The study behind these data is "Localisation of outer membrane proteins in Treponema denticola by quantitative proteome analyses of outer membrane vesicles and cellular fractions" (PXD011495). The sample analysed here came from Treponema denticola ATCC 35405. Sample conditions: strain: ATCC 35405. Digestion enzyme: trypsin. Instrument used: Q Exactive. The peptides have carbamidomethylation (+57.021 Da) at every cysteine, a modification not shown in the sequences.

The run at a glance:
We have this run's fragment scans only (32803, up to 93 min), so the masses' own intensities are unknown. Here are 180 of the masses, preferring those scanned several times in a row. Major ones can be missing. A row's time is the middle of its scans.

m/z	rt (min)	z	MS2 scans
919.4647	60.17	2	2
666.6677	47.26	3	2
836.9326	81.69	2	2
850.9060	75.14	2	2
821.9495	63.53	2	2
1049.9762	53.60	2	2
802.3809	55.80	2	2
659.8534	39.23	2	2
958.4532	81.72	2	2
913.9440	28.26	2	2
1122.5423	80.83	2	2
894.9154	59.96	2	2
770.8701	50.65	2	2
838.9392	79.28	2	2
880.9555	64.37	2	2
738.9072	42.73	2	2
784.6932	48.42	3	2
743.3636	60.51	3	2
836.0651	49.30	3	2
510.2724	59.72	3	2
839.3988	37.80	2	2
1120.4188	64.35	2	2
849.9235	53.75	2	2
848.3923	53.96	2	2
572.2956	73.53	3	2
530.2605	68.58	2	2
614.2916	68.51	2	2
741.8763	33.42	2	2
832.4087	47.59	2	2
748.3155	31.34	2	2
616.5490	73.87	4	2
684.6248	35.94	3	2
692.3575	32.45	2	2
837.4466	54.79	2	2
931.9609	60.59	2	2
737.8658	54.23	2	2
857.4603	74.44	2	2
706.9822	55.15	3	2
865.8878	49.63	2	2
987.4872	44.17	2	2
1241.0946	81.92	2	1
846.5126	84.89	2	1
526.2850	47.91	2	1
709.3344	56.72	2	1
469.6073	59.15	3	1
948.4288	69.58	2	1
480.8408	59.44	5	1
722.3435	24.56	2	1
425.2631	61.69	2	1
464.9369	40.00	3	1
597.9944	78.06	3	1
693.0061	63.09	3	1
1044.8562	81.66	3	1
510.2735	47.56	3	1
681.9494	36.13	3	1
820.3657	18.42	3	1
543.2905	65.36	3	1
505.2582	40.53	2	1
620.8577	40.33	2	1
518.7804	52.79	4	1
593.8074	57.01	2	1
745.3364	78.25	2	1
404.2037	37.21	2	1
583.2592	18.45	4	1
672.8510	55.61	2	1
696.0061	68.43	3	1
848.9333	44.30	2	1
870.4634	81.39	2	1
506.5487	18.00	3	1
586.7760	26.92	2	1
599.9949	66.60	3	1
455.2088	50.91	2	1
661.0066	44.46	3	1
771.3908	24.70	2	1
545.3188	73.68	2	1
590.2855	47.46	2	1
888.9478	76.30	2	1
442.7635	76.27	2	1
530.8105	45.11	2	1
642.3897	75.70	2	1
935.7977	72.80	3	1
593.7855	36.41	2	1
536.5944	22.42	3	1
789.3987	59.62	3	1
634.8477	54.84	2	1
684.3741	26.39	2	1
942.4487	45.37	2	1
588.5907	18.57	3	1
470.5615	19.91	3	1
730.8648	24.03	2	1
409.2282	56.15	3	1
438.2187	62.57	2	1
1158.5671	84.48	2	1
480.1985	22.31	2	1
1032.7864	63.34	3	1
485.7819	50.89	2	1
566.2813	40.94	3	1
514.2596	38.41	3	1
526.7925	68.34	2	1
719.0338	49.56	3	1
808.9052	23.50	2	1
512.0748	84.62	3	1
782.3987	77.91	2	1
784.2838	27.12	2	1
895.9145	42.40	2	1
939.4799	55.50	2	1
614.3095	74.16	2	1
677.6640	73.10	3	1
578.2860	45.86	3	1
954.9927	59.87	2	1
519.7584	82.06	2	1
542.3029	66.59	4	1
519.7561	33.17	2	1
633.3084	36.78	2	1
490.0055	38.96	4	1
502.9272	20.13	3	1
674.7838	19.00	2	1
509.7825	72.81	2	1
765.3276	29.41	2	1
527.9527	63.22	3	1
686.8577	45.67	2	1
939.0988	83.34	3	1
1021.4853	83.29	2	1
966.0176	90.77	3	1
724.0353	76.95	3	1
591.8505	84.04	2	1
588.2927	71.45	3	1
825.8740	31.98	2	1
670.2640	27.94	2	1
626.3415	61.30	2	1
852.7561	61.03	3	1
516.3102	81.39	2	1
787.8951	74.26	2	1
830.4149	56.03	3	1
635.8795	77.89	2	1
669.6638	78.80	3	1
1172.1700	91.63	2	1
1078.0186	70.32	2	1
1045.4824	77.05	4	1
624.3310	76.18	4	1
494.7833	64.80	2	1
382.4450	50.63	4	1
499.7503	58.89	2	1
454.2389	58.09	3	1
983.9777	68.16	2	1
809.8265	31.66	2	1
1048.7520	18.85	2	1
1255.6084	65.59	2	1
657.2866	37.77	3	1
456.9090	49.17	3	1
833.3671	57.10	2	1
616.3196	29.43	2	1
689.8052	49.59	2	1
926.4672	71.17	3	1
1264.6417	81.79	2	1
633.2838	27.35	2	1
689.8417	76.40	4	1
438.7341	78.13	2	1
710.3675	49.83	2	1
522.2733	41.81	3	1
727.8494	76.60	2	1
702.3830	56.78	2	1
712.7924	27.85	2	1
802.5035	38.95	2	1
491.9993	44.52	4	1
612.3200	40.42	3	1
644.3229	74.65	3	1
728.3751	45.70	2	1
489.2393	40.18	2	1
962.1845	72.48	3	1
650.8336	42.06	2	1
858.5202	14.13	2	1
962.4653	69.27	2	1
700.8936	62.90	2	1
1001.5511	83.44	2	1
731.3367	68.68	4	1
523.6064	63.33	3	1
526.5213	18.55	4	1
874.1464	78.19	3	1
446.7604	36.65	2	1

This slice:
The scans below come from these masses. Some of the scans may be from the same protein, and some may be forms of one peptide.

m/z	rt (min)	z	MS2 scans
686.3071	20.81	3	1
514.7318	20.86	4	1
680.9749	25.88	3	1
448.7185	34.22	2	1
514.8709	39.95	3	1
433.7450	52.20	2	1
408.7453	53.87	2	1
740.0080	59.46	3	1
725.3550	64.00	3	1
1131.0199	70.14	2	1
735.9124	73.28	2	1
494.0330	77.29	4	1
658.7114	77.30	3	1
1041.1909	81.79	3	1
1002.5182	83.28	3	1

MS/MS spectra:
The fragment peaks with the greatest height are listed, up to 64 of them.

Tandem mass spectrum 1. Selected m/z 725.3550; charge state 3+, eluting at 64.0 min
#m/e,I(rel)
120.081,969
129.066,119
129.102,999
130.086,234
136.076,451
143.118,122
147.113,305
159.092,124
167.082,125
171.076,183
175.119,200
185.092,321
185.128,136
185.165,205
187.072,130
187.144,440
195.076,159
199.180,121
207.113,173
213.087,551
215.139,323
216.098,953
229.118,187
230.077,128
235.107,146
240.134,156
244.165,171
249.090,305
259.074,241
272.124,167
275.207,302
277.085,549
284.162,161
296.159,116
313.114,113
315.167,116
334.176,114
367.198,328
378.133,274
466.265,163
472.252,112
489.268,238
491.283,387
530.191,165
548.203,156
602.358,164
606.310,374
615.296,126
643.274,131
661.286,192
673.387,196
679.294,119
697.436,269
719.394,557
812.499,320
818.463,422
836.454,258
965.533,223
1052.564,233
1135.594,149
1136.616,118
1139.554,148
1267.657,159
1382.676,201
Top candidate: M[Oxidation]ETSTIIDGGTSFVIDSEKK (prob. 99%)
Protein: Internalin-related protein (TDE_2231, Q73KI7)
Annotation:
ion	m/z
y1	147.11
y2	275.21
y4	491.28
y5	606.31
y6	719.39
y7	818.46
y8	965.53
y9	1052.56
y12	1267.66
y13	1382.68
b2	277.09
b3	378.13
b6	679.29
y1-H2O	129.10
y1-NH3	130.09
y10-H2O	1135.59
b2-CH4SO	213.09
b2-H2O	259.07
b5-H2O	548.20
b6-CH4SO	615.30
b6-H2O	661.29
a2	249.09
GGT internal	216.10
DGG internal	230.08
SFV internal	334.18
Imm-F	120.08

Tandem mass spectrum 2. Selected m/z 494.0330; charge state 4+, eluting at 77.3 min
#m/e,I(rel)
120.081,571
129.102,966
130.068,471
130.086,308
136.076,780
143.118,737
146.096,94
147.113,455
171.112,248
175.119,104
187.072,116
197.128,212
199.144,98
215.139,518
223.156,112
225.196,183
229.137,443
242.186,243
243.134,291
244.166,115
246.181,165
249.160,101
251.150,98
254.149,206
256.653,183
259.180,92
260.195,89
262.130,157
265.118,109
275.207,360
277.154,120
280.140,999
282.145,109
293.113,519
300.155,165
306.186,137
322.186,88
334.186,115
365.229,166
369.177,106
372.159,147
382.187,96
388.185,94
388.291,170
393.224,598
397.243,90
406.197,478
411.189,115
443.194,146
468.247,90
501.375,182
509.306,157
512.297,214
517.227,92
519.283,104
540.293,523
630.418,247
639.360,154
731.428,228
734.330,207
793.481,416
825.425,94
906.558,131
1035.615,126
Top candidate: AAHIFVEGIEIYELLKK (prob. 99%)
Protein: GerMN domain-containing protein (TDE_1713, Q73LZ9)
Annotation:
ion	m/z
y1	147.11
y2	275.21
y3	388.29
y4	501.38
y5	630.42
y6	793.48
y6²⁺	397.24
y7	906.56
y8	1035.62
b3	280.14
b4	393.22
b5	540.29
b6	639.36
b8	825.43
y1-H2O	129.10
y1-NH3	130.09
y8-H2O²⁺	509.31
b3-H2O	262.13
a4	365.23
a5	512.30
GI-CO internal	143.12
GI internal	171.11
EG internal	187.07
IE-CO internal	215.14
HI-CO internal	223.16
LK internal	242.19
IE internal	243.13
IY-CO internal	249.16
HI internal	251.15
YE-CO internal	265.12
IY internal	277.15
EGI-H2O internal	282.15
YE internal	293.11
EGI internal	300.16
AHI internal	322.19
EIY-H2O internal	388.19
EIY internal	406.20
IEIY internal	519.28
Imm-F	120.08
Imm-Y	136.08

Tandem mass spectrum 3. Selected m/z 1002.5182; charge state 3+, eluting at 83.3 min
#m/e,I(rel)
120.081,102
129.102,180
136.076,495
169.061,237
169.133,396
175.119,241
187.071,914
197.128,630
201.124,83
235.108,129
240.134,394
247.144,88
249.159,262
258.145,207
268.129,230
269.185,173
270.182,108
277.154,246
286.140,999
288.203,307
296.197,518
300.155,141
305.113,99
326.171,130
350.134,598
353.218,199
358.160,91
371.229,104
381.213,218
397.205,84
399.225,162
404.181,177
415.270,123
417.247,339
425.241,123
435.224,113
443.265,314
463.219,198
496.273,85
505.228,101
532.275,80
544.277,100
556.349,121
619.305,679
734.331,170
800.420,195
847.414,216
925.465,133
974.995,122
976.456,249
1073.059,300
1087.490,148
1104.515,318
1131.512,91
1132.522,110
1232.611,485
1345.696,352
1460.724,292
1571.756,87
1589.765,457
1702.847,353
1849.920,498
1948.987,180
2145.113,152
Top candidate: EGVLYADLPVVFIEDIKQELDSDEIR (prob. 99%)
Protein: GerMN domain-containing protein (TDE_1713, Q73LZ9)
Annotation:
ion	m/z
y1	175.12
y2	288.20
y3	417.25
y4	532.28
y5	619.31
y6	734.33
y7	847.41
y8	976.46
y9	1104.52
y10	1232.61
y11	1345.70
y12	1460.72
y13	1589.77
y14	1702.85
y15	1849.92
y15²⁺	925.47
y16	1948.99
y16²⁺	975.00
y18	2145.11
y18²⁺	1073.06
b2	187.07
b3	286.14
b4	399.23
y9-NH3	1087.49
y13-H2O	1571.76
b2-H2O	169.06
b3-H2O	268.13
b4-H2O	381.21
b5-H2O	544.28
a3	258.15
a4	371.23
PV-CO internal	169.13
PV internal	197.13
YA internal	235.11
VF internal	247.14
LY-CO internal	249.16
GVL internal	270.18
LY internal	277.15
PVV internal	296.20
ADL internal	300.16
DLP internal	326.17
YAD internal	350.13
IED internal	358.16
ADLP internal	397.21
DLPV internal	425.24
PVVF internal	443.27
LYAD internal	463.22
FIED internal	505.23
PVVFI internal	556.35
Imm-F	120.08
Imm-Y	136.08

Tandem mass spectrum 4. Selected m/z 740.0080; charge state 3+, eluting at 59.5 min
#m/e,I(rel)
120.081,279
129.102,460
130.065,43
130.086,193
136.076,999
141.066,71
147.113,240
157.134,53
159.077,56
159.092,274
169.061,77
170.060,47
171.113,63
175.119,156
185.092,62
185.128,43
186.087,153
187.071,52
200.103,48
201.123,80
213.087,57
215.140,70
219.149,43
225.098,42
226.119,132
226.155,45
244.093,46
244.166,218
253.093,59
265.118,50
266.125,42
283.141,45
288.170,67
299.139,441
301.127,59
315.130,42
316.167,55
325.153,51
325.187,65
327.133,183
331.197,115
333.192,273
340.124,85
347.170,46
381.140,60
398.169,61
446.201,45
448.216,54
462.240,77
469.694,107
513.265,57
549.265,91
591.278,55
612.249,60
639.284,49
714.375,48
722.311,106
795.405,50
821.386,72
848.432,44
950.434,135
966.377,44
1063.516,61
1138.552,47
Top candidate: YYYHSDHLGSAQFVTDWK at M+1 (prob. 99%)
Protein: YD repeat protein (TDE_1558, Q73MF0)
Annotation:
ion	m/z
y1	147.11
y2	333.19
y3	448.22
y4	549.27
y6	795.41
y7²⁺	462.24
y10	1138.55
b2	327.13
b7	966.38
b10²⁺	612.25
y1-H2O	129.10
y1-NH3	130.09
y2-NH3	316.17
y9-H2O	1063.52
a2	299.14
SA-H2O internal	141.07
SA internal	159.08
LG internal	171.11
AQ internal	200.10
VT internal	201.12
HS internal	225.10
DH internal	253.09
YH internal	301.13
HSD internal	340.12
AQF internal	347.17
Imm-F	120.08
Imm-Y	136.08
Imm-W	159.09

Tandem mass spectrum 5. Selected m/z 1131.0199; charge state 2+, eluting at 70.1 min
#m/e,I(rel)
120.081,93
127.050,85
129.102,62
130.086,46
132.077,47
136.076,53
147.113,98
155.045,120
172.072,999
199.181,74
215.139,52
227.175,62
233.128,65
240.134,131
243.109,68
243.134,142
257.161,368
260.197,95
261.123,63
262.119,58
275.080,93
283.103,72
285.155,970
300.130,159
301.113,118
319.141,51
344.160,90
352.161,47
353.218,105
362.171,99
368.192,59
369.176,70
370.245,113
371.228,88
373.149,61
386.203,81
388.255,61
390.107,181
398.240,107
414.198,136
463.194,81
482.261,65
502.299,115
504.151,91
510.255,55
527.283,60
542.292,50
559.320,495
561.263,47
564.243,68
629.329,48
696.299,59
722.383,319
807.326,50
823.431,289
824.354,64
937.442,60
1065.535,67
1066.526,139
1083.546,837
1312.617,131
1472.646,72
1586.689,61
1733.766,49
Top candidate: GNIIEFNCGGDPYTYGNQIK at M+1 (prob. 99%)
Protein: Internalin-related protein (TDE_2231, Q73KI7)
Annotation:
ion	m/z
y1	147.11
y2	260.20
y3	388.26
y4	502.30
y5	559.32
y6	722.38
y7	823.43
y9	1083.55
y12	1312.62
y13	1472.65
y14	1586.69
y15	1733.77
b2	172.07
b3	285.16
b4	398.24
b5	527.28
y1-H2O	129.10
y1-NH3	130.09
y3-H2O	370.25
y3-NH3	371.23
y5-NH3	542.29
y9-H2O	1065.54
y9-NH3	1066.53
b2-NH3	155.05
b5-NH3	510.26
a3	257.16
II-CO internal	199.18
IE-CO internal	215.14
II internal	227.18
PY-CO internal	233.13
NQ internal	243.11
IE internal	243.13
PY internal	261.12
FN internal	262.12
NC internal	275.08
GNQ internal	300.13
PYT-H2O internal	344.16
PYT internal	362.17
CGGD internal	390.11
YGNQ internal	463.19
PYTYGN internal	696.30
Imm-F	120.08
Imm-Y	136.08

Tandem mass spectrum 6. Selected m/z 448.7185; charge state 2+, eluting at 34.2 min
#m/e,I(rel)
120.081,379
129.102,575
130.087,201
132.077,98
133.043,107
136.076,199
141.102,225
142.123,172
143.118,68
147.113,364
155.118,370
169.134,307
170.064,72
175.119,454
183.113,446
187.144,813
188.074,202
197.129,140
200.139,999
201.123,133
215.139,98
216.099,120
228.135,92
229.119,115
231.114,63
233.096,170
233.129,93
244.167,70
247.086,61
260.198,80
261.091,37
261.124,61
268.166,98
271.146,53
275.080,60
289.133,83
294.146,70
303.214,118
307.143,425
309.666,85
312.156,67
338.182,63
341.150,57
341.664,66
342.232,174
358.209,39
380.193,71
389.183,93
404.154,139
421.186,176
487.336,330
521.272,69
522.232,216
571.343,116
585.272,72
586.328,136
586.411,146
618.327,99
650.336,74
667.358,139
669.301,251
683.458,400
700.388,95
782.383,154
Top candidate: NIFTNCK (prob. 99%)
Protein: GerMN domain-containing protein (TDE_1713, Q73LZ9)
Annotation:
ion	m/z
y1	147.11
y2	307.14
y3	421.19
y4	522.23
y5	669.30
y6	782.38
b2	228.14
y1-H2O	129.10
y1-NH3	130.09
y2-H2O	289.13
y3-NH3	404.15
a2	200.14
Imm-F	120.08
Imm-C(cam)	133.04

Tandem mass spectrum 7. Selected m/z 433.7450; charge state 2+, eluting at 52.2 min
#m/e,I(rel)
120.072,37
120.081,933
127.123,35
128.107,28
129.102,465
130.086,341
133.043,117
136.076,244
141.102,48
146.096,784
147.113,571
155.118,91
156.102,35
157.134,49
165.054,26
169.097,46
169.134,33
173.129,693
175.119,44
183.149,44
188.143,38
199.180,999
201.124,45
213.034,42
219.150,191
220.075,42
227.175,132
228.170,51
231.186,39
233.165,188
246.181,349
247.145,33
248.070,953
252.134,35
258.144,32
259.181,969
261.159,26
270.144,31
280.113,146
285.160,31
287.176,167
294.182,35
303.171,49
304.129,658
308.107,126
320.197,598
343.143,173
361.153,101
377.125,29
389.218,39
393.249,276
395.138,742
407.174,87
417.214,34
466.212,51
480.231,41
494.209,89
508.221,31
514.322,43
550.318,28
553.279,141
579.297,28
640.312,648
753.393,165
Top candidate: LLSCFVK (prob. 98%)
Protein: GerMN domain-containing protein (TDE_1713, Q73LZ9)
Annotation:
ion	m/z
y1	147.11
y2	246.18
y3	393.25
y4	553.28
y5	640.31
y6	753.39
b2	227.18
y1-H2O	129.10
y1-NH3	130.09
y2-H2O	228.17
a2	199.18
LSC-H2O internal	343.14
LSC internal	361.15
SCF-H2O internal	377.13
SCF internal	395.14
CFV internal	407.17
SCFV internal	494.21
LSCF internal	508.22
Imm-F	120.08
Imm-C(cam)	133.04

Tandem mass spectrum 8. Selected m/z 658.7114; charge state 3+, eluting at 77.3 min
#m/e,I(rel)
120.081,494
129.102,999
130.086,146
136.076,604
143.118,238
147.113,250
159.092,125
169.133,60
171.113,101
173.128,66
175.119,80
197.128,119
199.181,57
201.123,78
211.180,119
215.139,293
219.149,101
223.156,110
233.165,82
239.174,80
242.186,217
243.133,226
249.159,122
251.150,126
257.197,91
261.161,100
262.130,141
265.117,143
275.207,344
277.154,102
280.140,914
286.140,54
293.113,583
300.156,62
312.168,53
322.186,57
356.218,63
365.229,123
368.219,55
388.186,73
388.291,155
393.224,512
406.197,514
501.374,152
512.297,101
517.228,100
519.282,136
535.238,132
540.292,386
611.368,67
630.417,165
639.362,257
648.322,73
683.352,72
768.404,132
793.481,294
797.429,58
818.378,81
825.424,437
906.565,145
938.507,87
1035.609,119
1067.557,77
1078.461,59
Top candidate: AAHIFVEGIEIYELLKK at M+1 (prob. 99%)
Protein: GerMN domain-containing protein (TDE_1713, Q73LZ9)
Annotation:
ion	m/z
y1	147.11
y2	275.21
y3	388.29
y4	501.37
y5	630.42
y6	793.48
y7	906.57
y8	1035.61
b3	280.14
b4	393.22
b5	540.29
b6	639.36
b7	768.40
b8	825.42
b9	938.51
b10	1067.56
y1-H2O	129.10
y1-NH3	130.09
y2-H2O	257.20
b3-H2O	262.13
a4	365.23
a5	512.30
a6	611.37
a8	797.43
GI-CO internal	143.12
GI internal	171.11
IE-CO internal	215.14
HI-CO internal	223.16
IF-CO internal	233.17
LK internal	242.19
IE internal	243.13
IY-CO internal	249.16
HI internal	251.15
IF internal	261.16
YE-CO internal	265.12
IY internal	277.15
VEG internal	286.14
YE internal	293.11
EGI internal	300.16
AHI internal	322.19
IEI internal	356.22
EIY-H2O internal	388.19
EIY internal	406.20
IEIY internal	519.28
EIYE internal	535.24
Imm-F	120.08
Imm-Y	136.08

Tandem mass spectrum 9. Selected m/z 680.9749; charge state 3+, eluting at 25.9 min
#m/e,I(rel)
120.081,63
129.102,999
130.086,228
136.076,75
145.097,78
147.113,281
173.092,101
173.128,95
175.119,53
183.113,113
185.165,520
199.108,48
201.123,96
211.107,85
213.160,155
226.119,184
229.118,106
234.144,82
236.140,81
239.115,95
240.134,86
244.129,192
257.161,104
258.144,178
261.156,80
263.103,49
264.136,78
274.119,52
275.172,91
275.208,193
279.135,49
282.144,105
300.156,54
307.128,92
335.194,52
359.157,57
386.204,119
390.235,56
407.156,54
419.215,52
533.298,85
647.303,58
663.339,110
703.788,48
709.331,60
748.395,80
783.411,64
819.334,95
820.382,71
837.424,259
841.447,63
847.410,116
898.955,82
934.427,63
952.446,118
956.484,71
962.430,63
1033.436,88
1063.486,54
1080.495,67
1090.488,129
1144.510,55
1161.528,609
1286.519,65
Top candidate: LVTAMTHTDNHGDNEEQK at M+1 (prob. 90%)
Protein: YD repeat protein (TDE_1558, Q73MF0)
Annotation:
ion	m/z
y1	147.11
y2	275.17
y5	647.30
y7	819.33
y11	1286.52
b2	213.16
y1-H2O	129.10
y1-NH3	130.09
y2-H2O	257.16
y2-NH3	258.14
y3-H2O	386.20
y12-NH3²⁺	703.79
b8-H2O	837.42
b8-H2O²⁺	419.22
b9-H2O	952.45
a2	185.17

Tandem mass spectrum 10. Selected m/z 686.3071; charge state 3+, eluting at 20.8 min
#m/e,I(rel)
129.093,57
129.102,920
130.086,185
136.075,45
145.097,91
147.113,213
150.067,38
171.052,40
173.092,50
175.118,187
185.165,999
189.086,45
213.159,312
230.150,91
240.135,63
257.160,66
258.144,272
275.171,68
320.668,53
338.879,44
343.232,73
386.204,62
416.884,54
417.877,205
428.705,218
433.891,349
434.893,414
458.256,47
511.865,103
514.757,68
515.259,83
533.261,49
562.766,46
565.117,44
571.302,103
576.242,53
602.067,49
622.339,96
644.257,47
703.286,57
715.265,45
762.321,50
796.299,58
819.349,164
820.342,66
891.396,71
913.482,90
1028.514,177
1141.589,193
Top candidate: LVTAM[Oxidation]THTDNHGDNEEQK at M+1 (prob. 85%)
Protein: YD repeat protein (TDE_1558, Q73MF0)
Annotation:
ion	m/z
y1	147.11
y2	275.17
y4	533.26
y6	762.32
y7	819.35
b2	213.16
y1-H2O	129.10
y1-NH3	130.09
y2-H2O	257.16
y2-NH3	258.14
y3-H2O	386.20
y12-H2O²⁺	703.29
a2	185.17

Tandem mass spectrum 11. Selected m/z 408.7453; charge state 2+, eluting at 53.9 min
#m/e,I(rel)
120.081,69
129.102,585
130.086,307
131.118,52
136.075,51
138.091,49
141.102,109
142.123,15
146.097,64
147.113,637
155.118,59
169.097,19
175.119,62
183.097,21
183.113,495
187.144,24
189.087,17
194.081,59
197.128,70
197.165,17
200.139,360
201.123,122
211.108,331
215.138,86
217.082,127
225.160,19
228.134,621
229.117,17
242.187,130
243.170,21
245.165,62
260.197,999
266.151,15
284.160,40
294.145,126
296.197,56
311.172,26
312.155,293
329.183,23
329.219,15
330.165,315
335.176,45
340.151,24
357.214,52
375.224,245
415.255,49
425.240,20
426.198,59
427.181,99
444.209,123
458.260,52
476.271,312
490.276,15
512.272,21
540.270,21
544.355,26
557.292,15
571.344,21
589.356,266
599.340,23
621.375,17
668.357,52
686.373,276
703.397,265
Top candidate: LNLTDLK (prob. 99%)
Protein: Internalin-related protein (TDE_2231, Q73KI7)
Annotation:
ion	m/z
y1	147.11
y2	260.20
y3	375.22
y4	476.27
y5	589.36
y6	703.40
b2	228.13
b5	557.29
y1-H2O	129.10
y1-NH3	130.09
y2-H2O	242.19
y2-NH3	243.17
y3-H2O	357.21
y4-H2O	458.26
y5-H2O	571.34
y6-NH3	686.37
b2-NH3	211.11
b4-NH3	425.24
b5-NH3	540.27
a2	200.14
LT-CO internal	187.14
TD-CO internal	189.09
LT-H2O internal	197.13
DL-CO internal	201.12
LT internal	215.14
TD internal	217.08
DL internal	229.12
NLT-H2O internal	311.17
LTD-H2O internal	312.16
NLT internal	329.18
LTD internal	330.17
NLTD internal	444.21

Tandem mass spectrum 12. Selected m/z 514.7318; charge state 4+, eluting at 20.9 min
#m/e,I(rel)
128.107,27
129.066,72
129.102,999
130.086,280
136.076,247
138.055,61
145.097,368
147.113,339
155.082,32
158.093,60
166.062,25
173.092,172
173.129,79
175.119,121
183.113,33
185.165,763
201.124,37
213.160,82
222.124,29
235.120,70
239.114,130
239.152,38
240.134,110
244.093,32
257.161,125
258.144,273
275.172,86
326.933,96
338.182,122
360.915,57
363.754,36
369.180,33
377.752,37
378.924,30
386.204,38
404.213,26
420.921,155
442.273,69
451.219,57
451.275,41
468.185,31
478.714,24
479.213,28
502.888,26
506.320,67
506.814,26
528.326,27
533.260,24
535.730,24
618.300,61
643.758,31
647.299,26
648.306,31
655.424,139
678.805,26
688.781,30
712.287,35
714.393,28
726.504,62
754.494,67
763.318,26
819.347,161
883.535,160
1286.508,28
Top candidate: LVTAM[Oxidation]THTDNHGDNEEQK (prob. 99%)
Protein: YD repeat protein (TDE_1558, Q73MF0)
Annotation:
ion	m/z
y1	147.11
y2	275.17
y3	404.21
y4	533.26
y5	647.30
y7	819.35
y8²⁺	478.71
y9²⁺	535.73
y11	1286.51
y11²⁺	643.76
y12²⁺	712.29
b2	213.16
y1-H2O	129.10
y1-NH3	130.09
y2-H2O	257.16
y2-NH3	258.14
y3-H2O	386.20
a2	185.17
HTDN internal	468.19
y8²⁺ isotope	479.21

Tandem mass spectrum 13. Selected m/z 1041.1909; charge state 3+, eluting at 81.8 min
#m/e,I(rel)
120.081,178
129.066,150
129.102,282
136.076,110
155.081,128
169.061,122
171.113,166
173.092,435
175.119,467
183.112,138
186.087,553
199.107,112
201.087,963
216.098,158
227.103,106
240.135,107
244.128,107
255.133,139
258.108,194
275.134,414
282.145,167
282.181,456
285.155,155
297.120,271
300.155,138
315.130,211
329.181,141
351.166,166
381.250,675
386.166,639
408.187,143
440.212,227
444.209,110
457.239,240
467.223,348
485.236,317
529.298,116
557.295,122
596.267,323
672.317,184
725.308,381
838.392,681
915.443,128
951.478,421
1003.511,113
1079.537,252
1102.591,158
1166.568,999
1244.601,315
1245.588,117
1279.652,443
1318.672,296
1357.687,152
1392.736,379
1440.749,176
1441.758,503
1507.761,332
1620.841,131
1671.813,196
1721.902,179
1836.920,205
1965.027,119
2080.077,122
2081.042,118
Top candidate: AEGQVPTTSGIDKDTLDLLSQIIEEYER at M+1 (prob. 99%)
Protein: YD repeat protein (TDE_1558, Q73MF0)
Annotation:
ion	m/z
y1	175.12
y3	467.22
y4	596.27
y5	725.31
y6	838.39
y7	951.48
y8	1079.54
y9	1166.57
y10	1279.65
y11	1392.74
y12	1507.76
y13	1620.84
y14	1721.90
y15	1836.92
y16	1965.03
y23²⁺	1318.67
b2	201.09
b3	258.11
b4	386.17
b5	485.24
a2	173.09
a5	457.24
GI internal	171.11
GQ internal	186.09
PT internal	199.11
SQ internal	216.10
DK internal	244.13
PTT-H2O internal	282.15
GQV internal	285.16
EGQ-H2O internal	297.12
PTT internal	300.16
EGQ internal	315.13
LSQ internal	329.18
PTTSG internal	444.21
PTTSGI internal	557.30
Imm-Y	136.08

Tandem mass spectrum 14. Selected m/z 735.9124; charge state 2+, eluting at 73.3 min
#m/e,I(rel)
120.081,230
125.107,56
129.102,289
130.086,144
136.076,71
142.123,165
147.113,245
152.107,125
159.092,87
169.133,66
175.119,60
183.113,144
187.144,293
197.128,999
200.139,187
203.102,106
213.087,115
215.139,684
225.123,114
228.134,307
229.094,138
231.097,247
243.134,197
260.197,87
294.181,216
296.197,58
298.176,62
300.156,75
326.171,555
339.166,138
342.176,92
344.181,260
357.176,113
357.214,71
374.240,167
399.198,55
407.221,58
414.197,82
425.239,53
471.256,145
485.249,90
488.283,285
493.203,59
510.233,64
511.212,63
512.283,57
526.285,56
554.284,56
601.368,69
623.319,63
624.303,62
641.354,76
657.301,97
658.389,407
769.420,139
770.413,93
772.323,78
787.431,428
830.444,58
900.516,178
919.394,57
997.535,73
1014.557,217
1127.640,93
Top candidate: LTELNIEGLNNLK (prob. 99%)
Protein: Internalin-related protein (TDE_2231, Q73KI7)
Annotation:
ion	m/z
y1	147.11
y2	260.20
y3	374.24
y4	488.28
y5	601.37
y6	658.39
y7	787.43
y8	900.52
y9	1014.56
y10	1127.64
b2	215.14
b3	344.18
y1-H2O	129.10
y1-NH3	130.09
y3-NH3	357.21
y4-NH3	471.26
y7-H2O	769.42
y9-NH3	997.54
b2-H2O	197.13
b3-H2O	326.17
b5-NH3	554.28
a2	187.14
LN-CO internal	200.14
TE-CO internal	203.10
TE-H2O internal	213.09
EL-H2O internal	225.12
LN internal	228.13
NN internal	229.09
TE internal	231.10
EL internal	243.13
IEG internal	300.16
ELN-H2O internal	339.17
LNN internal	342.18
ELN internal	357.18
GLNN internal	399.20
NIEG internal	414.20

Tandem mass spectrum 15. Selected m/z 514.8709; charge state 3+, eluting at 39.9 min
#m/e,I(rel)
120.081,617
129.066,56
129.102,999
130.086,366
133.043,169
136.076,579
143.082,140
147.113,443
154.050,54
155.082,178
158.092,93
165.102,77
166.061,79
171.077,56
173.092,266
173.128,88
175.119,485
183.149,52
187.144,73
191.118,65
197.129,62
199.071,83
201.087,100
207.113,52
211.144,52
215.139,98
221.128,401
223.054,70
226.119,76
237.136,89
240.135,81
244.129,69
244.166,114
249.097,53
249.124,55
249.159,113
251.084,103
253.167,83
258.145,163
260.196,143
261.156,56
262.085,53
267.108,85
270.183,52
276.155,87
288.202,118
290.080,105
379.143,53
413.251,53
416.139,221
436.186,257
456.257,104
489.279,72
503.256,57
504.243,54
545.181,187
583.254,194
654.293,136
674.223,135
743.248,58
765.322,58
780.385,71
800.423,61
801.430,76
Top candidate: unidentified

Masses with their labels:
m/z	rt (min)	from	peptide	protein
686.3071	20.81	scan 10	LVTAM[Oxidation]THTDNHGDNEEQK at M+1	YD repeat protein (Q73MF0)
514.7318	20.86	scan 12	LVTAM[Oxidation]THTDNHGDNEEQK	YD repeat protein (Q73MF0)
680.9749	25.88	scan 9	LVTAMTHTDNHGDNEEQK at M+1	YD repeat protein (Q73MF0)
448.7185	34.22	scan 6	NIFTNCK	GerMN domain-containing protein (Q73LZ9)
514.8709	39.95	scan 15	not assigned	-
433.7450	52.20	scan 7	LLSCFVK	GerMN domain-containing protein (Q73LZ9)
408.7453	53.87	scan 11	LNLTDLK	Internalin-related protein (Q73KI7)
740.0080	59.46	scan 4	YYYHSDHLGSAQFVTDWK at M+1	YD repeat protein (Q73MF0)
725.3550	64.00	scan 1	M[Oxidation]ETSTIIDGGTSFVIDSEKK	Internalin-related protein (Q73KI7)
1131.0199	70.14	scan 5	GNIIEFNCGGDPYTYGNQIK at M+1	Internalin-related protein (Q73KI7)
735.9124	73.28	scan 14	LTELNIEGLNNLK	Internalin-related protein (Q73KI7)
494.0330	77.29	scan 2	AAHIFVEGIEIYELLKK	GerMN domain-containing protein (Q73LZ9)
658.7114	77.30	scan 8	AAHIFVEGIEIYELLKK at M+1	GerMN domain-containing protein (Q73LZ9)
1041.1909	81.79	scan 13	AEGQVPTTSGIDKDTLDLLSQIIEEYER at M+1	YD repeat protein (Q73MF0)
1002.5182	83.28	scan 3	EGVLYADLPVVFIEDIKQELDSDEIR	GerMN domain-containing protein (Q73LZ9)

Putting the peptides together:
- Scans 1, 5, 11 and 14: 4 peptides of Internalin-related protein (TDE_2231, Q73KI7). These scans cover residues 1-20, 63-82, 102-114 and 189-195 of its 273 residues.
- Scans 2, 3, 6, 7 and 8: 4 peptides of GerMN domain-containing protein (TDE_1713, Q73LZ9). These scans cover residues 88-120, 126-132 and 136-152 of its 152 residues.
- Scans 4, 9, 10, 12 and 13: 3 peptides of YD repeat protein (TDE_1558, Q73MF0). These scans cover residues 2961-2978, 2982-2999 and 3293-3320 of its 3320 residues.